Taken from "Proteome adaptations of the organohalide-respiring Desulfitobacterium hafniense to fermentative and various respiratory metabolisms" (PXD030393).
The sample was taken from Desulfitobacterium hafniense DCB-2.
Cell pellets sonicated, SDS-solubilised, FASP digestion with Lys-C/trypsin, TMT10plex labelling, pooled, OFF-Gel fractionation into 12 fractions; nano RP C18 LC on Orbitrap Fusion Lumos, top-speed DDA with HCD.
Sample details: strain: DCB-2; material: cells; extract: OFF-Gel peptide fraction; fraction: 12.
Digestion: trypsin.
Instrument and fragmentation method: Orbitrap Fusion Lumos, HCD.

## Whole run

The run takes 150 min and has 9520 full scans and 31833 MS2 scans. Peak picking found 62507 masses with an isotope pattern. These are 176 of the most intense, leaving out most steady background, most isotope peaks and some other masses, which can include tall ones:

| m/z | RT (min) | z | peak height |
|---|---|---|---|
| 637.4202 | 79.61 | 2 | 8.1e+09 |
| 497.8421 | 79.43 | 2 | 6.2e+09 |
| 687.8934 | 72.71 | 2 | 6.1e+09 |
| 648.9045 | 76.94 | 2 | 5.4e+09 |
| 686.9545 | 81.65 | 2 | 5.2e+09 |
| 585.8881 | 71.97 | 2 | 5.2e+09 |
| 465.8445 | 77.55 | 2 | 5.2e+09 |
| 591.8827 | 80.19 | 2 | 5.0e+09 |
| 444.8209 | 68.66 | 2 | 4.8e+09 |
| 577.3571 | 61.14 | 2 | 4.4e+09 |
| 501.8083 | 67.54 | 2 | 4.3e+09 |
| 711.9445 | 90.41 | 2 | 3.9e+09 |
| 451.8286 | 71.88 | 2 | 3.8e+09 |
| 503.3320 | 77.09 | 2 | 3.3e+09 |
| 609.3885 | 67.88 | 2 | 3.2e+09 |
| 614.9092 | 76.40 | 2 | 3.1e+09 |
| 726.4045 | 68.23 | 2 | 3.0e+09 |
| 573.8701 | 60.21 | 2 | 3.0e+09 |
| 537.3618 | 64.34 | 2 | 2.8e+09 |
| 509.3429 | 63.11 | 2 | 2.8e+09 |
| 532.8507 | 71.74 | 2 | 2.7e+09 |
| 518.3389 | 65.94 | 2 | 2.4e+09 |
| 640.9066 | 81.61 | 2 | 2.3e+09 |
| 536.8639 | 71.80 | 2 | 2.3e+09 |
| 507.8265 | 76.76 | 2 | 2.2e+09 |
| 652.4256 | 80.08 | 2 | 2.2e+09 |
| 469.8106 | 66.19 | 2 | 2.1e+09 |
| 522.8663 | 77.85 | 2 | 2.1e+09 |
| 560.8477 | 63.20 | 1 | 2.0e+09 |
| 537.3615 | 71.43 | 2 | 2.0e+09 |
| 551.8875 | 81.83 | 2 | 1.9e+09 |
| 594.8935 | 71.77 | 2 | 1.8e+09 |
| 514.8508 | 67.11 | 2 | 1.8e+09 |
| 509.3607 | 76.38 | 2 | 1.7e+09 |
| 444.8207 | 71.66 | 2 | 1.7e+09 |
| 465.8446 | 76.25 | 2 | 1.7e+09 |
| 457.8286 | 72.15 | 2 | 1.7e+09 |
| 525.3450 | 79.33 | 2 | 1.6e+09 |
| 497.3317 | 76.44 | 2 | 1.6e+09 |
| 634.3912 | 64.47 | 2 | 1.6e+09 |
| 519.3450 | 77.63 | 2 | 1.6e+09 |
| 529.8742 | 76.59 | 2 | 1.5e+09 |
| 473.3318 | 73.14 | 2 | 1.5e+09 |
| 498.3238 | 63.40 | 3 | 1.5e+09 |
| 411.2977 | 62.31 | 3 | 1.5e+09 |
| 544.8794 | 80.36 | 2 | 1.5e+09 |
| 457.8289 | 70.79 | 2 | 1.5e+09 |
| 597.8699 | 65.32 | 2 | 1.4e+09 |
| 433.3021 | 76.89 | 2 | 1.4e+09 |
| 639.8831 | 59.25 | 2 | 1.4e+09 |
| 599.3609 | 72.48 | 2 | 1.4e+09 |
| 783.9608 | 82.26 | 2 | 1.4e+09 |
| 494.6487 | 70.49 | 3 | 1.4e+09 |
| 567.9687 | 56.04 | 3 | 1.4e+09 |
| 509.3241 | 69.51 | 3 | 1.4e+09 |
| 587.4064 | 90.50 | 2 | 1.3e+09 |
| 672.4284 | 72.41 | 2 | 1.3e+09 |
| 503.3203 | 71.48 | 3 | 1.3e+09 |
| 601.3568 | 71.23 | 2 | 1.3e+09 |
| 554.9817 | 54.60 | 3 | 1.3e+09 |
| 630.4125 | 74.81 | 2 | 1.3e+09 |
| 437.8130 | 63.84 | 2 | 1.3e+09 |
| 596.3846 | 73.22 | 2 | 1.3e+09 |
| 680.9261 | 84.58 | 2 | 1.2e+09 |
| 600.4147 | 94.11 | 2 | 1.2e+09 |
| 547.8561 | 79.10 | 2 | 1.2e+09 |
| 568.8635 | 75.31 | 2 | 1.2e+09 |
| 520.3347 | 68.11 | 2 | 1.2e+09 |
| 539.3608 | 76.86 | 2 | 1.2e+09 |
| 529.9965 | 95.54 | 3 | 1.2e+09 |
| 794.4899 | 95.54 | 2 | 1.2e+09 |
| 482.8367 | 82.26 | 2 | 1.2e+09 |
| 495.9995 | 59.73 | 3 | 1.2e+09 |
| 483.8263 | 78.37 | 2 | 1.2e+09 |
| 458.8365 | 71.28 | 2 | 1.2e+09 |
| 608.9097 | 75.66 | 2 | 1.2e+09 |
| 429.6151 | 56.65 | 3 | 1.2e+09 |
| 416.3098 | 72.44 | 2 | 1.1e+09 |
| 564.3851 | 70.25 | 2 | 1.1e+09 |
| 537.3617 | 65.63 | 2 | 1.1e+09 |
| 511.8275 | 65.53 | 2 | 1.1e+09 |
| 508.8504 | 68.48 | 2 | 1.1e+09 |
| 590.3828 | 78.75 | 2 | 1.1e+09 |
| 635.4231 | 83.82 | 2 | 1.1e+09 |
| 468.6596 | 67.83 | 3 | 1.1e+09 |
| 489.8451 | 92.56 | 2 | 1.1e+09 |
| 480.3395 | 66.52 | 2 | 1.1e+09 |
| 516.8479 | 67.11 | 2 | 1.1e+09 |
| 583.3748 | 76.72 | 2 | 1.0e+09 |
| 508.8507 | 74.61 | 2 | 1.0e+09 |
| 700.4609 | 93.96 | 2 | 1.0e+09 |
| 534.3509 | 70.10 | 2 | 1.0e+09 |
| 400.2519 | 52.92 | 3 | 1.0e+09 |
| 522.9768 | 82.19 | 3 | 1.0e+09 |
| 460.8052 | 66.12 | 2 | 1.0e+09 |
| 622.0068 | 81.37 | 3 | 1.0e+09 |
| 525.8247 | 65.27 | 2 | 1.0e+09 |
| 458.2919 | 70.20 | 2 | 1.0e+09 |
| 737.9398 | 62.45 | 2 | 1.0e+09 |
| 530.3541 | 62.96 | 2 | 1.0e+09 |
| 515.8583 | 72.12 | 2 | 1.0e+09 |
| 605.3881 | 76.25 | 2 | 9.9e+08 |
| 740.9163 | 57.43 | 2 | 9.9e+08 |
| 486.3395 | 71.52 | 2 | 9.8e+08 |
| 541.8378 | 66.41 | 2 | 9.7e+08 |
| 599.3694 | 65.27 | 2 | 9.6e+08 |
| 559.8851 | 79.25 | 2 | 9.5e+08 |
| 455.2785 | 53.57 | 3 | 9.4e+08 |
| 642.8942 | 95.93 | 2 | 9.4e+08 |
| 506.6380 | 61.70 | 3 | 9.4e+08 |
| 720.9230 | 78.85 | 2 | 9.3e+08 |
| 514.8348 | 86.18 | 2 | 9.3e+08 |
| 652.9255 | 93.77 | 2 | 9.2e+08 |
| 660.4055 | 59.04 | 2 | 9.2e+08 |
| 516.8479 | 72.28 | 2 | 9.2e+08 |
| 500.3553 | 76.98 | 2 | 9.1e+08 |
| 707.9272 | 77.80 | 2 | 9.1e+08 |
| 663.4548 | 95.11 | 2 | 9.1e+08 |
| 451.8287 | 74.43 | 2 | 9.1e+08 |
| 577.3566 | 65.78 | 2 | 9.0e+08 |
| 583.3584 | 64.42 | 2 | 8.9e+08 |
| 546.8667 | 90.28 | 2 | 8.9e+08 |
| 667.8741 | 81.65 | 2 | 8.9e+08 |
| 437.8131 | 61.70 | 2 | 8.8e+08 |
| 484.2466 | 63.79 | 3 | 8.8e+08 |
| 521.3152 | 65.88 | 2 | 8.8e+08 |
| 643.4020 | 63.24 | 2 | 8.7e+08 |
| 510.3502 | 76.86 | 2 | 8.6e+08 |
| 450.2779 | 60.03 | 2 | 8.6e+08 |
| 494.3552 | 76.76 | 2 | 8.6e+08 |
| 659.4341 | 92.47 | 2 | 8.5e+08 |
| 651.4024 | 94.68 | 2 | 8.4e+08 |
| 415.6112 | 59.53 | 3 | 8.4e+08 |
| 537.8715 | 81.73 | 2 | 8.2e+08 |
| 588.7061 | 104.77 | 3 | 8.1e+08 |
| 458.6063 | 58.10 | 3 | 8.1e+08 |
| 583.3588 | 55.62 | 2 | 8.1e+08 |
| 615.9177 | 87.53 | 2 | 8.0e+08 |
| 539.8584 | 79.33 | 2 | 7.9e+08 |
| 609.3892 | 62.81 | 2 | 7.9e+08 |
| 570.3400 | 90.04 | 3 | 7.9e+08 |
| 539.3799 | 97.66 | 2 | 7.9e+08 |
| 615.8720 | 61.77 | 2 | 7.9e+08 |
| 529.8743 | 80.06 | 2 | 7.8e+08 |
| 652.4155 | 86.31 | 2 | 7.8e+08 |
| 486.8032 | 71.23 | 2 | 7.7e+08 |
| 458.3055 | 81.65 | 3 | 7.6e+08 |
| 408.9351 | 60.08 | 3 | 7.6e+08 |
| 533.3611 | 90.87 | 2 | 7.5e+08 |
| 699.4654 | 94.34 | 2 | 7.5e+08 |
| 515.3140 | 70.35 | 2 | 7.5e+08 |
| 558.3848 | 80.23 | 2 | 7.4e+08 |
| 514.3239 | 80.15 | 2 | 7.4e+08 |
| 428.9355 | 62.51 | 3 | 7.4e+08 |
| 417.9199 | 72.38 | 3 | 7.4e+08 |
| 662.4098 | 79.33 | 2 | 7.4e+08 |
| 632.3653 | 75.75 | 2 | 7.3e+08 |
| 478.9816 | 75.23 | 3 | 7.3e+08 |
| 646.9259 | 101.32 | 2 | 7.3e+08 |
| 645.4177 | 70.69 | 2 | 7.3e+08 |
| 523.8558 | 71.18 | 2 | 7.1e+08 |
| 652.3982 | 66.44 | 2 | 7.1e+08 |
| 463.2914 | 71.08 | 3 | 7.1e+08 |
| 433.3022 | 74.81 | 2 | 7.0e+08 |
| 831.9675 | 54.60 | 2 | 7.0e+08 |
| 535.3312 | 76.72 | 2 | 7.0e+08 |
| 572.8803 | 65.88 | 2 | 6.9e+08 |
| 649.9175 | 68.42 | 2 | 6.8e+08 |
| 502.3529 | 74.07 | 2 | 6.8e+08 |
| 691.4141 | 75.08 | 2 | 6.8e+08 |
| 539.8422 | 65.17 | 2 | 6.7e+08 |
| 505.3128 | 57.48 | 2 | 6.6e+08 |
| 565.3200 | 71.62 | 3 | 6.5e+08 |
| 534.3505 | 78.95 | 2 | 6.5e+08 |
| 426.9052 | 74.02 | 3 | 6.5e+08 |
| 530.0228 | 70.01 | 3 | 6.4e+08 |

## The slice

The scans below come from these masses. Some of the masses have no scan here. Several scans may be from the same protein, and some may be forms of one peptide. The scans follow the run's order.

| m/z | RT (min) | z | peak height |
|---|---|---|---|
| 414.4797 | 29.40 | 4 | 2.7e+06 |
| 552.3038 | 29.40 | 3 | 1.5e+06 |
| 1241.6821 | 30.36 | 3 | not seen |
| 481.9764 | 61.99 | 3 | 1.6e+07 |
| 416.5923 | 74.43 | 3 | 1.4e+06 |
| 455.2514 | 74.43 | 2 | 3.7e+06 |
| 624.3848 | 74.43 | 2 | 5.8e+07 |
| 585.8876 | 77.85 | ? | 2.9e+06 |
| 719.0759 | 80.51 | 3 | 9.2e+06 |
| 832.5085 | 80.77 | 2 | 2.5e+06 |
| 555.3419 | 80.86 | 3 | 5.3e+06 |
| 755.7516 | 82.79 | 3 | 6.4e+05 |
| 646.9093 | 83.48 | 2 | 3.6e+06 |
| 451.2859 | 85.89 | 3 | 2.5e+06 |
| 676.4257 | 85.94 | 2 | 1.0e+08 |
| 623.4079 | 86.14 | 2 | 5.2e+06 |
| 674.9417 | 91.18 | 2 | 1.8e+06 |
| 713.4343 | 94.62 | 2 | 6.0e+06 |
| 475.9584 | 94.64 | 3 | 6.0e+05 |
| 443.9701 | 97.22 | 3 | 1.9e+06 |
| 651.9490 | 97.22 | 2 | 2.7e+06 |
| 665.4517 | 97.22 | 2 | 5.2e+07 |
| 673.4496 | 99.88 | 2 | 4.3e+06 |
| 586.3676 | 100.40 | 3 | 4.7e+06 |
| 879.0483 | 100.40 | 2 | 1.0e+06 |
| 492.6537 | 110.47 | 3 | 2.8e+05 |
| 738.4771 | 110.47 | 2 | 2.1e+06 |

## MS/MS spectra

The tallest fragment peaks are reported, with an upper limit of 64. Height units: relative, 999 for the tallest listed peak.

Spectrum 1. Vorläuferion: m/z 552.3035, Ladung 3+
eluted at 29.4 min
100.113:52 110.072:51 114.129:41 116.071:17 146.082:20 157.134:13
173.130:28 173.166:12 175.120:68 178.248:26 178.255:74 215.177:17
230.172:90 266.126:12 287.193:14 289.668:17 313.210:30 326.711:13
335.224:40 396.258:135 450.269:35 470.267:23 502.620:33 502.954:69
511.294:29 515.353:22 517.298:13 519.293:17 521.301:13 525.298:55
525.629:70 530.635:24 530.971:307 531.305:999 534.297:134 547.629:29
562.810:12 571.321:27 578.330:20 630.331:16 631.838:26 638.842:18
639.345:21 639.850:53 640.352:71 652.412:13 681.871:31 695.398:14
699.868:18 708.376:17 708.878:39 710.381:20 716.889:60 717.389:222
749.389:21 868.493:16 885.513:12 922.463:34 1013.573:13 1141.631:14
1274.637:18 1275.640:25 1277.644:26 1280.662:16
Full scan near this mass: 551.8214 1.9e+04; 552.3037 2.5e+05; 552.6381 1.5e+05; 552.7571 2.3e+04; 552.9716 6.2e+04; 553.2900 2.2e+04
Call: (+229.16)-M(+15.99)HQQSEHK(+229.16)R (strong, 90%)
Fragment matches:
530.971  precursor-CH4SO+++
230.172  intact tag
640.352  y8++ isotope
175.120  y1
639.850  y8++
110.072  immonium H
335.224  y3++
450.269  b2-CH4SO
922.463  b6-CH4SO
571.321  y7++
515.353  y2-NH3
578.330  b3-CH4SO
868.493  y5-NH3
1141.631  y7
652.412  y3-NH3
326.711  y3-NH3++
1013.573  y6
562.810  y7-NH3++
885.513  y5

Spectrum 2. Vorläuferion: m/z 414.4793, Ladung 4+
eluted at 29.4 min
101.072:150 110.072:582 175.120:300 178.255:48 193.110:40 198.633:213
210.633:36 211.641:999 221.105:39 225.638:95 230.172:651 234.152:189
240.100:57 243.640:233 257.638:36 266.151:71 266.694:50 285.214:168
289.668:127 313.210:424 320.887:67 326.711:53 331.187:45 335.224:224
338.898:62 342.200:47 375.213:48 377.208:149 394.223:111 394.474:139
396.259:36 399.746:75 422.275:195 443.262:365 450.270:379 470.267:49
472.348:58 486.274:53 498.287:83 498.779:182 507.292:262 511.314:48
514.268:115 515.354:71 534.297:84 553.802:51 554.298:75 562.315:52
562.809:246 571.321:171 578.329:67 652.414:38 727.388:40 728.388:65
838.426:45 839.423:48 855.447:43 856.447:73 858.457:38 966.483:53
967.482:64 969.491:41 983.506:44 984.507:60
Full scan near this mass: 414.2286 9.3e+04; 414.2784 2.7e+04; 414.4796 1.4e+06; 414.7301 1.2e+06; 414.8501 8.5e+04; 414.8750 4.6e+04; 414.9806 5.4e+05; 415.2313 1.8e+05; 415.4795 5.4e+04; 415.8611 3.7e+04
The same neutral mass as scan 1, at another charge and at about the same time. Shared peaks include scan 1's y1, y3++ and y7++.
Call: (+229.16)-M(+15.99)HQQSEHK(+229.16)R (very strong, 99%)
Fragment matches:
230.172  intact tag
110.072  immonium H
450.270  b2-CH4SO
443.262  y5++
175.120  y1
507.292  y6++
562.809  y7-NH3++
335.224  y3++
498.779  y6-NH3++
571.321  y7++
101.072  immonium Q
377.208  b1
514.268  b2
498.287  y6-H2O++
399.746  y4++
515.354  y2-NH3
578.329  b3-CH4SO
326.711  y3-NH3++
486.274  a2
562.315  y7-H2O++
266.694  y2++
652.414  y3-NH3
257.638  b2++

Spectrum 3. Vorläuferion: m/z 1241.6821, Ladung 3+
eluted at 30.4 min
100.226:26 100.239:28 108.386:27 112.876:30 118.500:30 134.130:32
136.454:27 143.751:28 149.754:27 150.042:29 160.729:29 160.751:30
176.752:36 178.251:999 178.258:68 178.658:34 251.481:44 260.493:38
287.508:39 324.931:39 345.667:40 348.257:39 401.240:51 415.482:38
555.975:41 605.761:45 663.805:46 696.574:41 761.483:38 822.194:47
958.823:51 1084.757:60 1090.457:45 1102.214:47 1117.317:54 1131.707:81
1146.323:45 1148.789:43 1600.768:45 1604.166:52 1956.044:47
Call: no peptide assigned

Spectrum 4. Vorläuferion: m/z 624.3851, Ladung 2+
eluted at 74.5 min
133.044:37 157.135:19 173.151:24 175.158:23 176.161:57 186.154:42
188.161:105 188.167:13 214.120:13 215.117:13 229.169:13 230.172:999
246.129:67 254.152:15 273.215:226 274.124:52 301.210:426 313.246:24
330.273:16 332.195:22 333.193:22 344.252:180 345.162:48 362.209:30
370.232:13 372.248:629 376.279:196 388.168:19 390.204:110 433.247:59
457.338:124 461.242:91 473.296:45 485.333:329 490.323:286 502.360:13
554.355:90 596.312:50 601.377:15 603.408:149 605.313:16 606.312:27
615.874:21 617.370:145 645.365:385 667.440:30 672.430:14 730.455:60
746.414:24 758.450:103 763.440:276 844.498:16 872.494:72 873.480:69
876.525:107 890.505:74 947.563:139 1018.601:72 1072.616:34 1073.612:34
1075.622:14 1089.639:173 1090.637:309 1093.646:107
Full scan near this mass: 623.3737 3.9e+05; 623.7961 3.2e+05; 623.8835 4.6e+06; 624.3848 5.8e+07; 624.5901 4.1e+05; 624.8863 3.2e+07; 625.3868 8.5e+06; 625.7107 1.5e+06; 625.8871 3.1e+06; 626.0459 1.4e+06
Call: (+229.16)-AAIC(+57.02)INK(+229.16) (very strong, 99%)
Fragment matches:
230.172  intact tag
372.248  b2
301.210  b1
645.365  b4
485.333  b3
490.323  y2
763.440  y4
273.215  a1
376.279  y1
344.252  a2
603.408  y3
617.370  a4
947.563  y6
457.338  a3
876.525  y5
758.450  b5
872.494  b6
246.129  int IC(+57.02)-CO
730.455  a5
274.124  int IC(+57.02)
345.162  int AIC(+57.02)
473.296  y2-NH3
133.044  immonium C(cam)
746.414  y4-NH3
615.874  precursor-NH3++
388.168  int C(+57.02)IN
844.498  a6

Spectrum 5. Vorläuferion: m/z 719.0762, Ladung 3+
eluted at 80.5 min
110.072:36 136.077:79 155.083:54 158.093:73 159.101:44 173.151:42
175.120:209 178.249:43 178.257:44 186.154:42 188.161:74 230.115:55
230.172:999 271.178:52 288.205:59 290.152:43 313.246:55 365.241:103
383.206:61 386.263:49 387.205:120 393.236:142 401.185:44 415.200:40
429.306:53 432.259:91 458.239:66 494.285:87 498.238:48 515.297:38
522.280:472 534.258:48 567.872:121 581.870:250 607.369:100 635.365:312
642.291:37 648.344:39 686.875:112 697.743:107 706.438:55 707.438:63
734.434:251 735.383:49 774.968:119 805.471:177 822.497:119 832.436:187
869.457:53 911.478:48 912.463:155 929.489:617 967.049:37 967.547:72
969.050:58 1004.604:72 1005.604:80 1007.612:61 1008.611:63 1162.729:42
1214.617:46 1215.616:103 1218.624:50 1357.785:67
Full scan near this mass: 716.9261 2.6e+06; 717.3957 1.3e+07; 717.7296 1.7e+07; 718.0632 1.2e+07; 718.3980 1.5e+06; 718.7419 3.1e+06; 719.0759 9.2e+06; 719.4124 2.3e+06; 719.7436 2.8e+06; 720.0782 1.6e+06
Call: (+229.16)-YEIVAK(+229.16)PPGYM(+15.99)GSIR (very strong, 99%)
Fragment matches:
230.172  intact tag
929.489  y9-CH4SO
522.280  b2
635.365  b3
734.434  b4
581.870  b6++
175.120  y1
832.436  y8-CH4SO
805.471  b5
393.236  b1
697.743  precursor-CH4SO+++
365.241  a1
607.369  a3
432.259  y4
494.285  a2
136.077  immonium Y
158.093  y1-NH3
1357.785  y11-CH4SO
707.438  b9++
288.205  y2
706.438  a4
271.178  y2-NH3
735.383  y7-CH4SO
290.152  y5++
1162.729  b6
415.200  int PPGY
515.297  y5-CH4SO

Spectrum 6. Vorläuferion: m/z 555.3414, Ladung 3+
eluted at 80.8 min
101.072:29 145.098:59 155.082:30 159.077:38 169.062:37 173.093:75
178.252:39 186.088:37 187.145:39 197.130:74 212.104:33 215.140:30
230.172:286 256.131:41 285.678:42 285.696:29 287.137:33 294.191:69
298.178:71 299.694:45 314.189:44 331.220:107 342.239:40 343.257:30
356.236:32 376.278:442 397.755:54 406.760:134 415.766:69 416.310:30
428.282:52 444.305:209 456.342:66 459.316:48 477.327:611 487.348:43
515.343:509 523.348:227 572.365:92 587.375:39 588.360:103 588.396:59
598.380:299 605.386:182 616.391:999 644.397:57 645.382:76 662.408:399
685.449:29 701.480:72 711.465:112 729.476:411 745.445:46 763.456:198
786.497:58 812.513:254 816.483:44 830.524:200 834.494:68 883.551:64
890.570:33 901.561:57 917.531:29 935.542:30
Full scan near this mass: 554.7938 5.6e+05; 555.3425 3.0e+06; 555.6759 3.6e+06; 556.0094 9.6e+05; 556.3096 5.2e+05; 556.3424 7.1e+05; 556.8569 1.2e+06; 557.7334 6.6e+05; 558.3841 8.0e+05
Call: (+229.16)-TLATLTATGQTK(+229.16) (very strong, 99%)
Fragment matches:
616.391  b4
477.327  y2
515.343  b3
376.278  y1
729.476  b5
662.408  y4
598.380  b4-H2O
230.172  intact tag
812.513  b6-H2O
444.305  b2
830.524  b6
763.456  y5
605.386  y3
711.465  b5-H2O
331.220  b1
588.360  y3-NH3
645.382  y4-NH3
173.093  int AT
197.130  int TL-H2O
701.480  a5
294.191  y3-H2O++
834.494  y6
883.551  b7-H2O
588.396  a4
145.098  int AT-CO
644.397  y4-H2O
901.561  b7
459.316  y2-H2O
745.445  y5-H2O
816.483  y6-H2O
487.348  a3
587.375  y3-H2O
187.145  int TL-CO
159.077  int TG
186.088  int GQ
287.137  int TGQ
935.542  y7
215.140  int TL
155.082  int AT-H2O
416.310  a2
101.072  immonium Q
917.531  y7-H2O

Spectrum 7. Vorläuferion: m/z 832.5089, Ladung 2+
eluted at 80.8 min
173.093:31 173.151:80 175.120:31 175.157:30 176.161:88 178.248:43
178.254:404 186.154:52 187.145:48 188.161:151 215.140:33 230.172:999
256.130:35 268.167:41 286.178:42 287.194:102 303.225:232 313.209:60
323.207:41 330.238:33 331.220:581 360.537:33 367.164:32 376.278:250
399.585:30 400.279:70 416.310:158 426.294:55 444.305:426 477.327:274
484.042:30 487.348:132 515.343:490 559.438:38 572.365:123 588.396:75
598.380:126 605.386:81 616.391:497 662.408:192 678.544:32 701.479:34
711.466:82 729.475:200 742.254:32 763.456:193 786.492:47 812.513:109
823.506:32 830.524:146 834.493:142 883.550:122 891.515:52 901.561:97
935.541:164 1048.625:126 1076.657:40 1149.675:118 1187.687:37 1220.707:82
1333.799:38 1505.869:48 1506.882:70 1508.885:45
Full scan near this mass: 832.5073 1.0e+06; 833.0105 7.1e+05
The same neutral mass as scan 6, in a different charge state and at about the same time. Shared peaks include scan 6's b7, y1, y2, y3, y4, y5, y6 and y7.
Call: (+229.16)-TLATLTATGQTK(+229.16) (very strong, 99%)
Fragment matches:
230.172  intact tag
331.220  b1
616.391  b4
515.343  b3
444.305  b2
477.327  y2
376.278  y1
303.225  a1
729.475  b5
763.456  y5
662.408  y4
935.541  y7
416.310  a2
830.524  b6
834.493  y6
487.348  a3
1048.625  y8
598.380  b4-H2O
883.550  b7-H2O
1149.675  y9
812.513  b6-H2O
901.561  b7
1220.707  y10
711.466  b5-H2O
605.386  y3
588.396  a4
426.294  b2-H2O
187.145  int TL-CO
286.178  int LAT
268.167  int LAT-H2O
1333.799  y11
1187.687  b10
701.479  a5
215.140  int TL
823.506  precursor-H2O++
173.093  int AT

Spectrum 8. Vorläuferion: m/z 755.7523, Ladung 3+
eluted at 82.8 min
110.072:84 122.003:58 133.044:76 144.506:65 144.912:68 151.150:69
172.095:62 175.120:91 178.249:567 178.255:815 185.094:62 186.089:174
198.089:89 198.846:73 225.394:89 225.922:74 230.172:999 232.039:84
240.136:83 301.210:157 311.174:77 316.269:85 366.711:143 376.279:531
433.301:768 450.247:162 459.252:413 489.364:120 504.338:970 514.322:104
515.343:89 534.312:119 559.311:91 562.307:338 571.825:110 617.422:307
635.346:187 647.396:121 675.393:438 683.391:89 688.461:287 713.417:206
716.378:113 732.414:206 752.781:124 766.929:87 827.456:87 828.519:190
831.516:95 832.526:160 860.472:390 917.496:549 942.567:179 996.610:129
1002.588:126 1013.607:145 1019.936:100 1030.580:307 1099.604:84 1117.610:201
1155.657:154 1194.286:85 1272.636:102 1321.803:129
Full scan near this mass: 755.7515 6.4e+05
Call: (+229.16)-STGSLGQGLSAANGM(+15.99)ALAGK(+229.16) (very strong, 99%)
Fragment matches:
230.172  intact tag
504.338  y3
433.301  y2
917.496  b8
376.279  y1
675.393  b5
860.472  b7
562.307  b4
617.422  y4
1030.580  b9
688.461  y5
732.414  b6
1117.610  b10
828.519  y7-CH4SO
942.567  y8-CH4SO
186.089  int GQ
1013.607  y9-CH4SO
1002.588  a9
647.396  a5
534.312  a4
1099.604  b10-H2O

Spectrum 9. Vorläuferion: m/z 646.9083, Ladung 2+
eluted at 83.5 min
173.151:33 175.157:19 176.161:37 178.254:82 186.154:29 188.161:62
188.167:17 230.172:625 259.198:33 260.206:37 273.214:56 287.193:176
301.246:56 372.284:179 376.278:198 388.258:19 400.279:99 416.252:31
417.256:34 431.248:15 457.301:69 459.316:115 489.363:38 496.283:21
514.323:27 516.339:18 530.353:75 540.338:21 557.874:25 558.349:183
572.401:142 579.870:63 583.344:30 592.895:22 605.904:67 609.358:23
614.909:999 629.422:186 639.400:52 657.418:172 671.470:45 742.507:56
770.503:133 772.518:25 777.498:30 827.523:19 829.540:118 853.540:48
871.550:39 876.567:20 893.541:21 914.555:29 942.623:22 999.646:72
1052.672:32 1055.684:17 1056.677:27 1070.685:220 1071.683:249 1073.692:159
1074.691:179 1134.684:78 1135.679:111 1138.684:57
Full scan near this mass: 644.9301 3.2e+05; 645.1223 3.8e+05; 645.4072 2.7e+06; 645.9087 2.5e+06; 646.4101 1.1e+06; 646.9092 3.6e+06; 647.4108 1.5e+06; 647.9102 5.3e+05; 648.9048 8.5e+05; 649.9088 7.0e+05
Call: (+229.16)-GIGTVLM(+15.99)K(+229.16) (very strong, 99%)
Fragment matches:
614.909  precursor-CH4SO++
230.172  intact tag
376.278  y1
629.422  a5
558.349  b4
372.284  a2
287.193  b1
657.418  b5
572.401  y3-CH4SO
770.503  b6
829.540  y6-CH4SO
459.316  y2-CH4SO
400.279  b2
530.353  a4
457.301  b3
742.507  a6
853.540  b7-CH4SO
671.470  y4-CH4SO
259.198  a1
772.518  y5-CH4SO
942.623  y7-CH4SO
540.338  b4-H2O
893.541  y6

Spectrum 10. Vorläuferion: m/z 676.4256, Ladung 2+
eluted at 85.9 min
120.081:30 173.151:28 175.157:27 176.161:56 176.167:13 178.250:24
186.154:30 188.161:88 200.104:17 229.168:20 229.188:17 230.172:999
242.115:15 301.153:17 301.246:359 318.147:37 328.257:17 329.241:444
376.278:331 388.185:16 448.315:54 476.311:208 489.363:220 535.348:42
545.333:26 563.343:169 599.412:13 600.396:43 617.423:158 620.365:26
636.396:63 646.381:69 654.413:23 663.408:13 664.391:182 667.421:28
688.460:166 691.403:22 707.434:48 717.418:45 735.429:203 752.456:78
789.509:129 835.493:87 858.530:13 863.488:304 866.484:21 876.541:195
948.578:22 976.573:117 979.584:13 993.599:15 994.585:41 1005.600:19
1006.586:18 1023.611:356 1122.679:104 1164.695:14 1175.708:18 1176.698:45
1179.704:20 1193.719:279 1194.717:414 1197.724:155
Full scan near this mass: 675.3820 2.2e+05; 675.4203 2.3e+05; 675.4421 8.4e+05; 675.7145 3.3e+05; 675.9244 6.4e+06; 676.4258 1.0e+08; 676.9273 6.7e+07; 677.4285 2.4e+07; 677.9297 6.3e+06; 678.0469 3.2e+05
Call: (+229.16)-VFSTAQLK(+229.16) (very strong, 99%)
Fragment matches:
230.172  intact tag
329.241  b1
301.246  a1
1023.611  y7
376.278  y1
863.488  b6
489.363  y2
476.311  b2
735.429  b5
876.541  y6
664.391  b4
563.343  b3
688.460  y4
617.423  y3
789.509  y5
976.573  b7
835.493  a6
646.381  b4-H2O
636.396  a4
448.315  a2
707.434  a5
717.418  b5-H2O
600.396  y3-NH3
535.348  a3
120.081  immonium F
667.421  precursor-H2O++
545.333  b3-H2O
948.578  a7
1005.600  y7-H2O
1006.586  y7-NH3
200.104  int AQ
301.153  int TAQ
388.185  int STAQ
599.412  y3-H2O
858.530  y6-H2O

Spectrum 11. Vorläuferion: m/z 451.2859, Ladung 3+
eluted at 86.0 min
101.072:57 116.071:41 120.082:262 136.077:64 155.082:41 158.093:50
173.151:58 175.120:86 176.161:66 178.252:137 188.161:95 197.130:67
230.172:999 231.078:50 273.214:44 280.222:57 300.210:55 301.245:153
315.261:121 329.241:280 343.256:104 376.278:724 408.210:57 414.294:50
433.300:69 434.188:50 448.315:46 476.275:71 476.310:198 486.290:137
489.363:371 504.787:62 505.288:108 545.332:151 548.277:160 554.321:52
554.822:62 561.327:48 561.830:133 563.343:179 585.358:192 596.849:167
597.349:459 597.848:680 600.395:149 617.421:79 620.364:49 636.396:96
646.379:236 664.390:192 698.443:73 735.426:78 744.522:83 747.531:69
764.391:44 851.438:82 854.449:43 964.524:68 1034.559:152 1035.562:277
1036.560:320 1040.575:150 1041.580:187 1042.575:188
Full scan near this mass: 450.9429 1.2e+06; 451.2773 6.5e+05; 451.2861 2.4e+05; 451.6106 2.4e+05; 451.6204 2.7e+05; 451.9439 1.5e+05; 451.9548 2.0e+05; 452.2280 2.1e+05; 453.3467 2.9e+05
Same neutral mass as scan 10, in a different charge state and at about the same time. Recurring here: scan 10's b1, b2, b3, b4, b5, y1, y2 and y3.
Call: (+229.16)-VFSTAQLK(+229.16) (very strong, 99%)
Fragment matches:
230.172  intact tag
376.278  y1
489.363  y2
329.241  b1
120.082  immonium F
646.379  b4-H2O
476.310  b2
664.390  b4
563.343  b3
301.245  a1
545.332  b3-H2O
600.395  y3-NH3
636.396  a4
617.421  y3
735.426  b5
101.072  immonium Q
448.315  a2

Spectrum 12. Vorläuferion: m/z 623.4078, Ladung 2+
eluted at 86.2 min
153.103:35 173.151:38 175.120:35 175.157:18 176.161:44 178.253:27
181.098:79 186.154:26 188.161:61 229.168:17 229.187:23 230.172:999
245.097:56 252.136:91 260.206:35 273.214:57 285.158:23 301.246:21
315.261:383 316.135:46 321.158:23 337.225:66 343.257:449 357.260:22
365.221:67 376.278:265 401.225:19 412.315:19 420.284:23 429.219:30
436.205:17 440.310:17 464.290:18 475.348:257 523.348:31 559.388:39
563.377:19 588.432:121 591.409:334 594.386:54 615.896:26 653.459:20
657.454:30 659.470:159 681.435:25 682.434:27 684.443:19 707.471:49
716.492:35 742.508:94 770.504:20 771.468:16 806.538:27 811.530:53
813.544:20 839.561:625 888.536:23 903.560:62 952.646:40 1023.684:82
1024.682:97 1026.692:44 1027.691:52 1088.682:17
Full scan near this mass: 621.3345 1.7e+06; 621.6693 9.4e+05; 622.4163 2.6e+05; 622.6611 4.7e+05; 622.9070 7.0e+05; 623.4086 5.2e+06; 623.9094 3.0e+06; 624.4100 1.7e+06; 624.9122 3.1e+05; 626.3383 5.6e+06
Call: (+229.16)-LPM(+15.99)AIVK(+229.16) (very strong, 99%)
Fragment matches:
230.172  intact tag
839.561  y6-CH4SO
343.257  b1
315.261  a1
591.409  precursor-CH4SO++
376.278  y1
475.348  y2
659.470  y4
588.432  y3
742.508  y5-CH4SO
903.560  y6
594.386  b4-CH4SO
707.471  b5-CH4SO
316.135  int PM(+15.99)A
523.348  b3-CH4SO
429.219  int PM(+15.99)AI
806.538  b6-CH4SO
412.315  a2
440.310  b2
771.468  b5

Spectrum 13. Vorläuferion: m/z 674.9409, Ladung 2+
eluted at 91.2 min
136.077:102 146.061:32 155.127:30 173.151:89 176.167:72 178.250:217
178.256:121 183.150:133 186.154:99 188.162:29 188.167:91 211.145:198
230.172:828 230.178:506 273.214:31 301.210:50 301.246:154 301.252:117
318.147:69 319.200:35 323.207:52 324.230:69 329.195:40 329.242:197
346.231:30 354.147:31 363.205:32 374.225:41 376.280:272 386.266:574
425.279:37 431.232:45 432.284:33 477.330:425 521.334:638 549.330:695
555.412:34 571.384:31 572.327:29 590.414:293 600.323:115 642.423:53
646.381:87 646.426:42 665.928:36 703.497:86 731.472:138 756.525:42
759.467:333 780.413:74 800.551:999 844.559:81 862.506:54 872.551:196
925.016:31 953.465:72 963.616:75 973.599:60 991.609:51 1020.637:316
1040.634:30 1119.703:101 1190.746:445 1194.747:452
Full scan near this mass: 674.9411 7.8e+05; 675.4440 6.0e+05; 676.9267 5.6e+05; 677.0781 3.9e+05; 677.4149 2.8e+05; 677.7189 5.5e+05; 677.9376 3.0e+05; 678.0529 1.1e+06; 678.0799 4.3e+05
Call: (+229.16)-VGYPLITK(+229.16) (very strong, 99%)
Fragment matches:
800.551  y5
230.172  intact tag
549.330  b3
521.334  a3
386.266  b2
477.330  y2
759.467  b5
1020.637  y7
590.414  y3
376.280  y1
211.145  int PL
329.242  b1
872.551  b6
301.246  a1
731.472  a5
183.150  int PL-CO
136.077  immonium Y
646.381  b4
703.497  y4
844.559  a6
963.616  y6
318.147  int GYP
324.230  int PLI
973.599  b7
431.232  int GYPL
425.279  int PLIT
665.928  precursor-H2O++

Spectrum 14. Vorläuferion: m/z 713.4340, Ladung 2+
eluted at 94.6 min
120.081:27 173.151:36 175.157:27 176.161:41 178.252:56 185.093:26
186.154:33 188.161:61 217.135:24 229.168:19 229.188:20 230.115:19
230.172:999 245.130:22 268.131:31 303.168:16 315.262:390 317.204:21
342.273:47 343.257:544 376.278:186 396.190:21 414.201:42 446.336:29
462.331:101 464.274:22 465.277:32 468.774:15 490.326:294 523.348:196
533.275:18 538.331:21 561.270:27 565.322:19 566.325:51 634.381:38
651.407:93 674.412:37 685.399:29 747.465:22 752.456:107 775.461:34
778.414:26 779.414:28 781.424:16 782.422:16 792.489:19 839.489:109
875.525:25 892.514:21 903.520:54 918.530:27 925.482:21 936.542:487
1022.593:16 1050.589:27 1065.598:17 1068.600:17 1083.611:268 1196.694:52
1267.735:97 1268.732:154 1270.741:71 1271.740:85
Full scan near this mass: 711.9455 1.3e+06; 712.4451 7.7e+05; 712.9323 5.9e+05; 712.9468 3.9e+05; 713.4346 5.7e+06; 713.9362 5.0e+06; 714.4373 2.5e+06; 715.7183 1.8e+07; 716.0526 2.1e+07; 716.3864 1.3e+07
Call: (+229.16)-IFPSTQFK(+229.16) (very strong, 99%)
Fragment matches:
230.172  intact tag
343.257  b1
936.542  y6
315.262  a1
490.326  b2
1083.611  y7
523.348  y2
376.278  y1
839.489  y5
752.456  y4
462.331  a2
651.407  y3
903.520  b6
414.201  int PSTQ
634.381  y3-NH3
674.412  b4
775.461  b5
918.530  y6-H2O
120.081  immonium F
1050.589  b7
561.270  int PSTQF
185.093  int PS
875.525  a6
217.135  int FP-CO
747.465  a5
245.130  int FP
230.115  int TQ
1065.598  y7-H2O
1022.593  a7
468.774  y6++

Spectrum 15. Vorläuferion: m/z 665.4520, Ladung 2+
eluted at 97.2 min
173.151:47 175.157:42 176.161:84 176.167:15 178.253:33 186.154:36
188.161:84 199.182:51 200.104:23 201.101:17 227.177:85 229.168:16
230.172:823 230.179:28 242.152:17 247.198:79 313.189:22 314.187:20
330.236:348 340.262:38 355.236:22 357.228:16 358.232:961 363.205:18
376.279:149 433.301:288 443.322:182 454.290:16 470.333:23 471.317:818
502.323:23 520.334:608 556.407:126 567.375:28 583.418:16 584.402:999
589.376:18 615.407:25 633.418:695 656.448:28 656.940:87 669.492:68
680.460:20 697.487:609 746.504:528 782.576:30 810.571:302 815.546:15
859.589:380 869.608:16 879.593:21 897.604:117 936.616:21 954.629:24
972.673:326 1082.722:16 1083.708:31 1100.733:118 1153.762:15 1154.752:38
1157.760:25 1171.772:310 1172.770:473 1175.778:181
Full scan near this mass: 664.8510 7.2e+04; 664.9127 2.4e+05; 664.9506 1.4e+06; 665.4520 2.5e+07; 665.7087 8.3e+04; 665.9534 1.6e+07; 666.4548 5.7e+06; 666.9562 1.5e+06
Call: (+229.16)-QLLILSGK(+229.16) (very strong, 99%)
Fragment matches:
584.402  b3
358.232  b1
230.172  intact tag
471.317  b2
633.418  y4
697.487  b4
520.334  y3
746.504  y5
859.589  y6
330.236  a1
972.673  y7
810.571  b5
433.301  y2
443.322  a2
376.279  y1
556.407  a3
897.604  b6
656.940  precursor-NH3++
227.177  int LL
669.492  a4
199.182  int LL-CO
340.262  int LLI
782.576  a5
656.448  precursor-H2O++
567.375  b3-NH3
615.407  y4-H2O
954.629  b7
502.323  y3-H2O
879.593  b6-H2O
936.616  b7-H2O
680.460  b4-NH3
454.290  b2-NH3
869.608  a6

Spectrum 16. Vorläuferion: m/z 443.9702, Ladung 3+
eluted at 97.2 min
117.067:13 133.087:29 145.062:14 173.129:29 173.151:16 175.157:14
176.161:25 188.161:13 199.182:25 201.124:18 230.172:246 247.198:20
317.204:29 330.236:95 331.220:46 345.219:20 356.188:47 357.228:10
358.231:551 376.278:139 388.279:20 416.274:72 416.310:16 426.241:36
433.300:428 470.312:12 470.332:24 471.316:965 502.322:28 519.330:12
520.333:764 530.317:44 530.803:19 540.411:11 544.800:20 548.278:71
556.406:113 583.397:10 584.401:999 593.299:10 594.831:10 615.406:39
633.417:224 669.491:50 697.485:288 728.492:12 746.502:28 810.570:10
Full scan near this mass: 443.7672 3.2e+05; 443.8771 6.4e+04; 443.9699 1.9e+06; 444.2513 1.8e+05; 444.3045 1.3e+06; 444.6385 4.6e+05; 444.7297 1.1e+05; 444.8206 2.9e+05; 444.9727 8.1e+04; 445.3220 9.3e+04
The same neutral mass as scan 15, at another charge and at about the same time. The peaks in common include scan 15's b3, b4, b5, y1, y2, y3, y4 and y5.
Call: (+229.16)-QLLILSGK(+229.16) (very strong, 99%)
Fragment matches:
584.401  b3
471.316  b2
520.333  y3
358.231  b1
433.300  y2
697.485  b4
230.172  intact tag
633.417  y4
376.278  y1
556.406  a3
330.236  a1
416.274  y2-NH3
669.491  a4
615.406  y4-H2O
173.129  int LS-CO
502.322  y3-H2O
746.502  y5
201.124  int LS
145.062  int SG
117.067  int SG-CO
728.492  y5-H2O
810.570  b5

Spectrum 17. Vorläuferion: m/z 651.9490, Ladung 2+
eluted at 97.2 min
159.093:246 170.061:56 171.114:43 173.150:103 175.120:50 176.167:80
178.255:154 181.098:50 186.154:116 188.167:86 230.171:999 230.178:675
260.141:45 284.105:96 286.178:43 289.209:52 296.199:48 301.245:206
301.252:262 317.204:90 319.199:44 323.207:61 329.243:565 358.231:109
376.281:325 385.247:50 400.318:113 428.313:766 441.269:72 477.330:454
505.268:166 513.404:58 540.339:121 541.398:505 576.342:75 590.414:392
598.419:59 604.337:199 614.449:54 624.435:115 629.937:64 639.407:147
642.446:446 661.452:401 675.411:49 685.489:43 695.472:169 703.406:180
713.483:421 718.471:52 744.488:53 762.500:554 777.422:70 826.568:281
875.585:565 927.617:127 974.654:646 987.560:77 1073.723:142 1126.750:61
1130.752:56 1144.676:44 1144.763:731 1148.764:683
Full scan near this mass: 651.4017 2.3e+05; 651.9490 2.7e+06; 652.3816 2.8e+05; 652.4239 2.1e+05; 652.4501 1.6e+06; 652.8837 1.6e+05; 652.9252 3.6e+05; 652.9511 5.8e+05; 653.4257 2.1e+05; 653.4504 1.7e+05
Call: (+229.16)-VVLTALTK(+229.16) (very strong, 99%)
Fragment matches:
230.171  intact tag
428.313  b2
974.654  y7
329.243  b1
875.585  y6
762.500  y5
541.398  b3
477.330  y2
642.446  b4
713.483  b5
661.452  y4
590.414  y3
376.281  y1
826.568  b6
301.245  a1
695.472  b5-H2O
927.617  b7
624.435  b4-H2O
400.318  a2
513.404  a3
614.449  a4
744.488  y5-H2O
385.247  int VLTA
685.489  a5
286.178  int LTA

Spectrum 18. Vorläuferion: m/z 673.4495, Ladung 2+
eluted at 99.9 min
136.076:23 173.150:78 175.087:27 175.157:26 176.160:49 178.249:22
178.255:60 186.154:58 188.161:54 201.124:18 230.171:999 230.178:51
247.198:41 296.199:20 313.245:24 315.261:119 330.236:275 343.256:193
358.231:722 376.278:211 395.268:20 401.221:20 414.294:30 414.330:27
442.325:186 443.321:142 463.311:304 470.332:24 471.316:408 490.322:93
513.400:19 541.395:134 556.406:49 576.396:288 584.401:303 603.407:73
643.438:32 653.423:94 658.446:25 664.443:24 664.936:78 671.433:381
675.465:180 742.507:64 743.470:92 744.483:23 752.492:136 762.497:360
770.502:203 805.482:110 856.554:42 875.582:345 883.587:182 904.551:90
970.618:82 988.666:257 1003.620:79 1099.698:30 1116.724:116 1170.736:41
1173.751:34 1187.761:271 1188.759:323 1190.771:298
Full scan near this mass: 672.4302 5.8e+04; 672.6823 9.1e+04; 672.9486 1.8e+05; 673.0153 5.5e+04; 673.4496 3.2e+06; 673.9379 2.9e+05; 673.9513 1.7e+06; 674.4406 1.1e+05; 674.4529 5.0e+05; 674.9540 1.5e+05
Call: (+229.16)-QILSVLSK(+229.16) (very strong, 99%)
Fragment matches:
230.171  intact tag
358.231  b1
471.316  b2
671.433  b4
762.497  y5
875.582  y6
463.311  y2
584.401  b3
576.396  y3
330.236  a1
988.666  y7
376.278  y1
770.502  b5
883.587  b6
675.465  y4
443.321  a2
752.492  b5-H2O
653.423  b4-H2O
970.618  b7
664.936  precursor-NH3++
742.507  a5
556.406  a3
643.438  a4
664.443  precursor-H2O++
744.483  y5-H2O
201.124  int LS

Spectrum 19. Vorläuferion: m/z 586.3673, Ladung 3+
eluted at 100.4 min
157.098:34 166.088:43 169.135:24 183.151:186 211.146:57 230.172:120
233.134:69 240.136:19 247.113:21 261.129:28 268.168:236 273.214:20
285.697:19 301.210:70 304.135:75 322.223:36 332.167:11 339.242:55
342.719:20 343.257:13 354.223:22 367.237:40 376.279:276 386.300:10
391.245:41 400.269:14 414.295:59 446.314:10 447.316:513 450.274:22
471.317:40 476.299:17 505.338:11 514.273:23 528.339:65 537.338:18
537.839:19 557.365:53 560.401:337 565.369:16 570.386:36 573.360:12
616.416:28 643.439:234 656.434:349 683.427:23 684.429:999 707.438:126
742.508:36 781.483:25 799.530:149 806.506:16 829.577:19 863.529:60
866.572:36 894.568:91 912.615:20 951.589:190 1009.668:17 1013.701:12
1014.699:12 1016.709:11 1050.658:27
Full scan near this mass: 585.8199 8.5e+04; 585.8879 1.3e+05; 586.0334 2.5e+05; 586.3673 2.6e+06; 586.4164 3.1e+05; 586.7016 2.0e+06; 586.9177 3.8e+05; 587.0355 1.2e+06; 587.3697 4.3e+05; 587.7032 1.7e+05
Call: (+229.16)-ALGGGVPIGVM(+15.99)LAK(+229.16) (very strong, 99%)
Fragment matches:
684.429  b6
447.316  y2
656.434  a6
560.401  y3
376.279  y1
268.168  int PIG
643.439  y4-CH4SO
951.589  b9
183.151  int PI-CO
799.530  y6-CH4SO
707.438  y4
230.172  intact tag
894.568  b8
304.135  int GVM(+15.99)
301.210  b1
233.134  int M(+15.99)L-CO
528.339  b4
863.529  y6
414.295  b2
211.146  int PI
471.317  b3
367.237  int GVPI
322.223  y4-CH4SO++
866.572  a8
742.508  y5-CH4SO
157.098  int GV
261.129  int M(+15.99)L
1050.658  b10
781.483  b7
514.273  int PIGVM(+15.99)
354.223  y4++
247.113  int VM(+15.99)
912.615  y7-CH4SO
273.214  a1
537.839  y8++ isotope
537.338  y8++
1009.668  y8-CH4SO
806.506  y5
505.338  y8-CH4SO++
332.167  int M(+15.99)LA
386.300  a2

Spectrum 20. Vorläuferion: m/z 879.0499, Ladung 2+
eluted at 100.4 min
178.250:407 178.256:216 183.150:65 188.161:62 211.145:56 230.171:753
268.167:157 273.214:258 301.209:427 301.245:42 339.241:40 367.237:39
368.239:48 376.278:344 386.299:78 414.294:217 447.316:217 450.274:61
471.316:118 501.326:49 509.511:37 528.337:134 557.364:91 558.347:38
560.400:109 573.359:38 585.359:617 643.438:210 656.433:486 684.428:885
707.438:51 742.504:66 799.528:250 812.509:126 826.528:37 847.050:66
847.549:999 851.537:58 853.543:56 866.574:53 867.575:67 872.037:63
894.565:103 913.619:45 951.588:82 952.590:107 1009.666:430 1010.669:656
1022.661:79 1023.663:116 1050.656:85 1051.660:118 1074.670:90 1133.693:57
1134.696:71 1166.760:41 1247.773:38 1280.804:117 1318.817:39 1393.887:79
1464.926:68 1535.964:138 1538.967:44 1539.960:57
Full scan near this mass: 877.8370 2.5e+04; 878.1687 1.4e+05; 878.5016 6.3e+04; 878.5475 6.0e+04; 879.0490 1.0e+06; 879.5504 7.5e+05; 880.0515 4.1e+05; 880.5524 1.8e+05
The same neutral mass as scan 19, at another charge and at about the same time. Recurring here: that scan's b6, b8, b9, b10, y1, y2, y3 and y4.
Call: (+229.16)-ALGGGVPIGVM(+15.99)LAK(+229.16) (very strong, 99%)
Fragment matches:
684.428  b6
230.171  intact tag
585.359  b5
656.433  a6
1009.666  y8-CH4SO
301.209  b1
376.278  y1
273.214  a1
799.528  y6-CH4SO
414.294  b2
447.316  y2
643.438  y4-CH4SO
268.167  int PIG
528.337  b4
471.316  b3
560.400  y3
894.565  b8
557.364  a5
1050.656  b10
951.588  b9
1022.661  a10
386.299  a2
1134.696  b11-CH4SO isotope
847.050  precursor-CH4SO++
742.504  y5-CH4SO
1133.693  b11-CH4SO
866.574  a8
707.438  y4
367.237  int GVPI

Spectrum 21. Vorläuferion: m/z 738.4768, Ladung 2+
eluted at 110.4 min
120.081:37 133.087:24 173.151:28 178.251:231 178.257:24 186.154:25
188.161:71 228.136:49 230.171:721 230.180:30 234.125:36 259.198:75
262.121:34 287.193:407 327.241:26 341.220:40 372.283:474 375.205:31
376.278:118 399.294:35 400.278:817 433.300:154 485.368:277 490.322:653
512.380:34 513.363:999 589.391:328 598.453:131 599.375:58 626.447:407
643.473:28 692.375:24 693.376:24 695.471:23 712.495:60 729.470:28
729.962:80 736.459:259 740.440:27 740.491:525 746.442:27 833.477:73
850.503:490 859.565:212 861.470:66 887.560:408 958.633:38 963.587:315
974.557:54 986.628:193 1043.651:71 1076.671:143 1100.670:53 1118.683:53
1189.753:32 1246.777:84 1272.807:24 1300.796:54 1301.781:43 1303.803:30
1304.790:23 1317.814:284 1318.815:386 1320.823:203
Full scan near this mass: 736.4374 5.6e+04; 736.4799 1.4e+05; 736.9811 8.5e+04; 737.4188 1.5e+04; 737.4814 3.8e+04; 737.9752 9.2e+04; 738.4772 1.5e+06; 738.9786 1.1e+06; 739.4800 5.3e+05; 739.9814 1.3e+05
Call: (+229.16)-GLLINFVGGK(+229.16) (very strong, 99%)
Fragment matches:
513.363  b3
400.278  b2
230.171  intact tag
490.322  y3
740.491  b5
850.503  y6
372.283  a2
887.560  b6
626.447  b4
287.193  b1
589.391  y4
963.587  y7
485.368  a3
736.459  y5
859.565  a6
986.628  b7
433.300  y2
1076.671  y8
598.453  a4
376.278  y1
729.962  precursor-NH3++
259.198  a1
833.477  y6-NH3
1043.651  b8
712.495  a5
1100.670  b9
228.136  int IN
341.220  int LIN
958.633  a7
120.081  immonium F
234.125  int NF-CO
262.121  int NF
1189.753  y9
375.205  int INF
729.470  precursor-H2O++

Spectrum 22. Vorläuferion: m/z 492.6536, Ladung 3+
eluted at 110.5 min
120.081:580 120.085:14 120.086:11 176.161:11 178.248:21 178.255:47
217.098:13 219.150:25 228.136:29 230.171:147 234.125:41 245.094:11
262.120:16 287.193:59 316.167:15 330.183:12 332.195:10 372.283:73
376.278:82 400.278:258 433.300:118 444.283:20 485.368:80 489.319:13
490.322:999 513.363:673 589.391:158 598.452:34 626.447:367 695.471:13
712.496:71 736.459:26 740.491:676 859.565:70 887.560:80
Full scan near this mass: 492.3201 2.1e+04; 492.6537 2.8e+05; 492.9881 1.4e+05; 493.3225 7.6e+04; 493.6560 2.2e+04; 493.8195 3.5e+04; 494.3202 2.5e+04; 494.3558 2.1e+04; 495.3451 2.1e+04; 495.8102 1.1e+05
The same neutral mass as scan 21, in a different charge state and at about the same time. The peaks in common include scan 21's b4, b5, b6, y1, y2, y3, y4 and y5.
Call: (+229.16)-GLLINFVGGK(+229.16) (very strong, 99%)
Fragment matches:
490.322  y3
740.491  b5
513.363  b3
120.081  immonium F
626.447  b4
400.278  b2
589.391  y4
230.171  intact tag
433.300  y2
376.278  y1
485.368  a3
887.560  b6
372.283  a2
712.496  a5
859.565  a6
287.193  b1
234.125  int NF-CO
598.452  a4
228.136  int IN
736.459  y5
262.120  int NF

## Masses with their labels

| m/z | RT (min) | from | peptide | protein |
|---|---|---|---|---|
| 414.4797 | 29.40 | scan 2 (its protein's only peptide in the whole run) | (+229.16)-M(+15.99)HQQSEHK(+229.16)R | nadE (rests on one peptide) |
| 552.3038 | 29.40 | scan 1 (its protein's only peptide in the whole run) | (+229.16)-M(+15.99)HQQSEHK(+229.16)R | nadE (rests on one peptide) |
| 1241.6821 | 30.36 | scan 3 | not assigned | - |
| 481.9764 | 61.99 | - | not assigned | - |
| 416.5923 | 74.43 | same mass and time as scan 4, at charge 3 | (+229.16)-AAIC(+57.02)INK(+229.16) | Cobyrinic acid ac-diamide synthase (B8FRA9) |
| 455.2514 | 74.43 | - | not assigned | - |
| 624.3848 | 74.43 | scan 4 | (+229.16)-AAIC(+57.02)INK(+229.16) | Cobyrinic acid ac-diamide synthase (B8FRA9) |
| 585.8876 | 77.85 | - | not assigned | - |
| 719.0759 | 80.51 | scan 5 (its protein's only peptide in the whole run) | (+229.16)-YEIVAK(+229.16)PPGYM(+15.99)GSIR | PEGA domain-containing protein (B8FUM9) (rests on one peptide) |
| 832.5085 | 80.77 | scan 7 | (+229.16)-TLATLTATGQTK(+229.16) | argD |
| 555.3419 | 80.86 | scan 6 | (+229.16)-TLATLTATGQTK(+229.16) | argD |
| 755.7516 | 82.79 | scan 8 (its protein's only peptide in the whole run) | (+229.16)-STGSLGQGLSAANGM(+15.99)ALAGK(+229.16) | Transketolase domain protein (B8FYY8) (rests on one peptide) |
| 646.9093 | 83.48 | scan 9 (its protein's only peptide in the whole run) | (+229.16)-GIGTVLM(+15.99)K(+229.16) | GCN5-related N-acetyltransferase (B8FSY3) (rests on one peptide) |
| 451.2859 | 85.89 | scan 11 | (+229.16)-VFSTAQLK(+229.16) | Cobyrinic acid ac-diamide synthase (B8FRA9) |
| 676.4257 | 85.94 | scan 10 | (+229.16)-VFSTAQLK(+229.16) | Cobyrinic acid ac-diamide synthase (B8FRA9) |
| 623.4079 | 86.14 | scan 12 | (+229.16)-LPM(+15.99)AIVK(+229.16) | argD |
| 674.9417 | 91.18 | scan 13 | (+229.16)-VGYPLITK(+229.16) | 60 kDa chaperonin (B8FVZ4) |
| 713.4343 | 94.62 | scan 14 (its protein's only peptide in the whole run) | (+229.16)-IFPSTQFK(+229.16) | Addiction module toxin, RelE/StbE family (B8FQD0) (rests on one peptide) |
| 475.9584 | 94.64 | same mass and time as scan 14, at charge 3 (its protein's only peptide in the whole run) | (+229.16)-IFPSTQFK(+229.16) | Addiction module toxin, RelE/StbE family (B8FQD0) (rests on one peptide) |
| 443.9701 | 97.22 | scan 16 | (+229.16)-QLLILSGK(+229.16) | Cobyrinic acid ac-diamide synthase (B8FRA9) |
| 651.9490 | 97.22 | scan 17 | (+229.16)-VVLTALTK(+229.16) | 60 kDa chaperonin (B8FVZ4) |
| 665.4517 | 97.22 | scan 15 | (+229.16)-QLLILSGK(+229.16) | Cobyrinic acid ac-diamide synthase (B8FRA9) |
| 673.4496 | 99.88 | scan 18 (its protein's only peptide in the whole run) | (+229.16)-QILSVLSK(+229.16) | DUF3800 domain-containing protein (B8FRC6) (rests on one peptide) |
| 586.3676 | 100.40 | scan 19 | (+229.16)-ALGGGVPIGVM(+15.99)LAK(+229.16) | argD |
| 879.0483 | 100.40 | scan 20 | (+229.16)-ALGGGVPIGVM(+15.99)LAK(+229.16) | argD |
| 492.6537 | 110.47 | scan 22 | (+229.16)-GLLINFVGGK(+229.16) | argD |
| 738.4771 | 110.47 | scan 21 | (+229.16)-GLLINFVGGK(+229.16) | argD |

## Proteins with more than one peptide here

- Scans 4, 10, 11, 15 and 16: 3 peptides of Cobyrinic acid ac-diamide synthase (Dhaf_1984, B8FRA9). These scans cover residues 3-10, 131-138 and 215-221 of its 287 residues.
- Scans 6, 7, 12, 19, 20, 21 and 22: 4 peptides of Acetylornithine aminotransferase (argD, B8FWV0). These scans cover residues 23-29, 144-155, 255-268 and 360-369 of its 399 residues.
- Scans 13 and 17: 2 peptides of 60 kDa chaperonin (Dhaf_0716, B8FVZ4). These scans cover residues 48-55 and 501-508 of its 541 residues.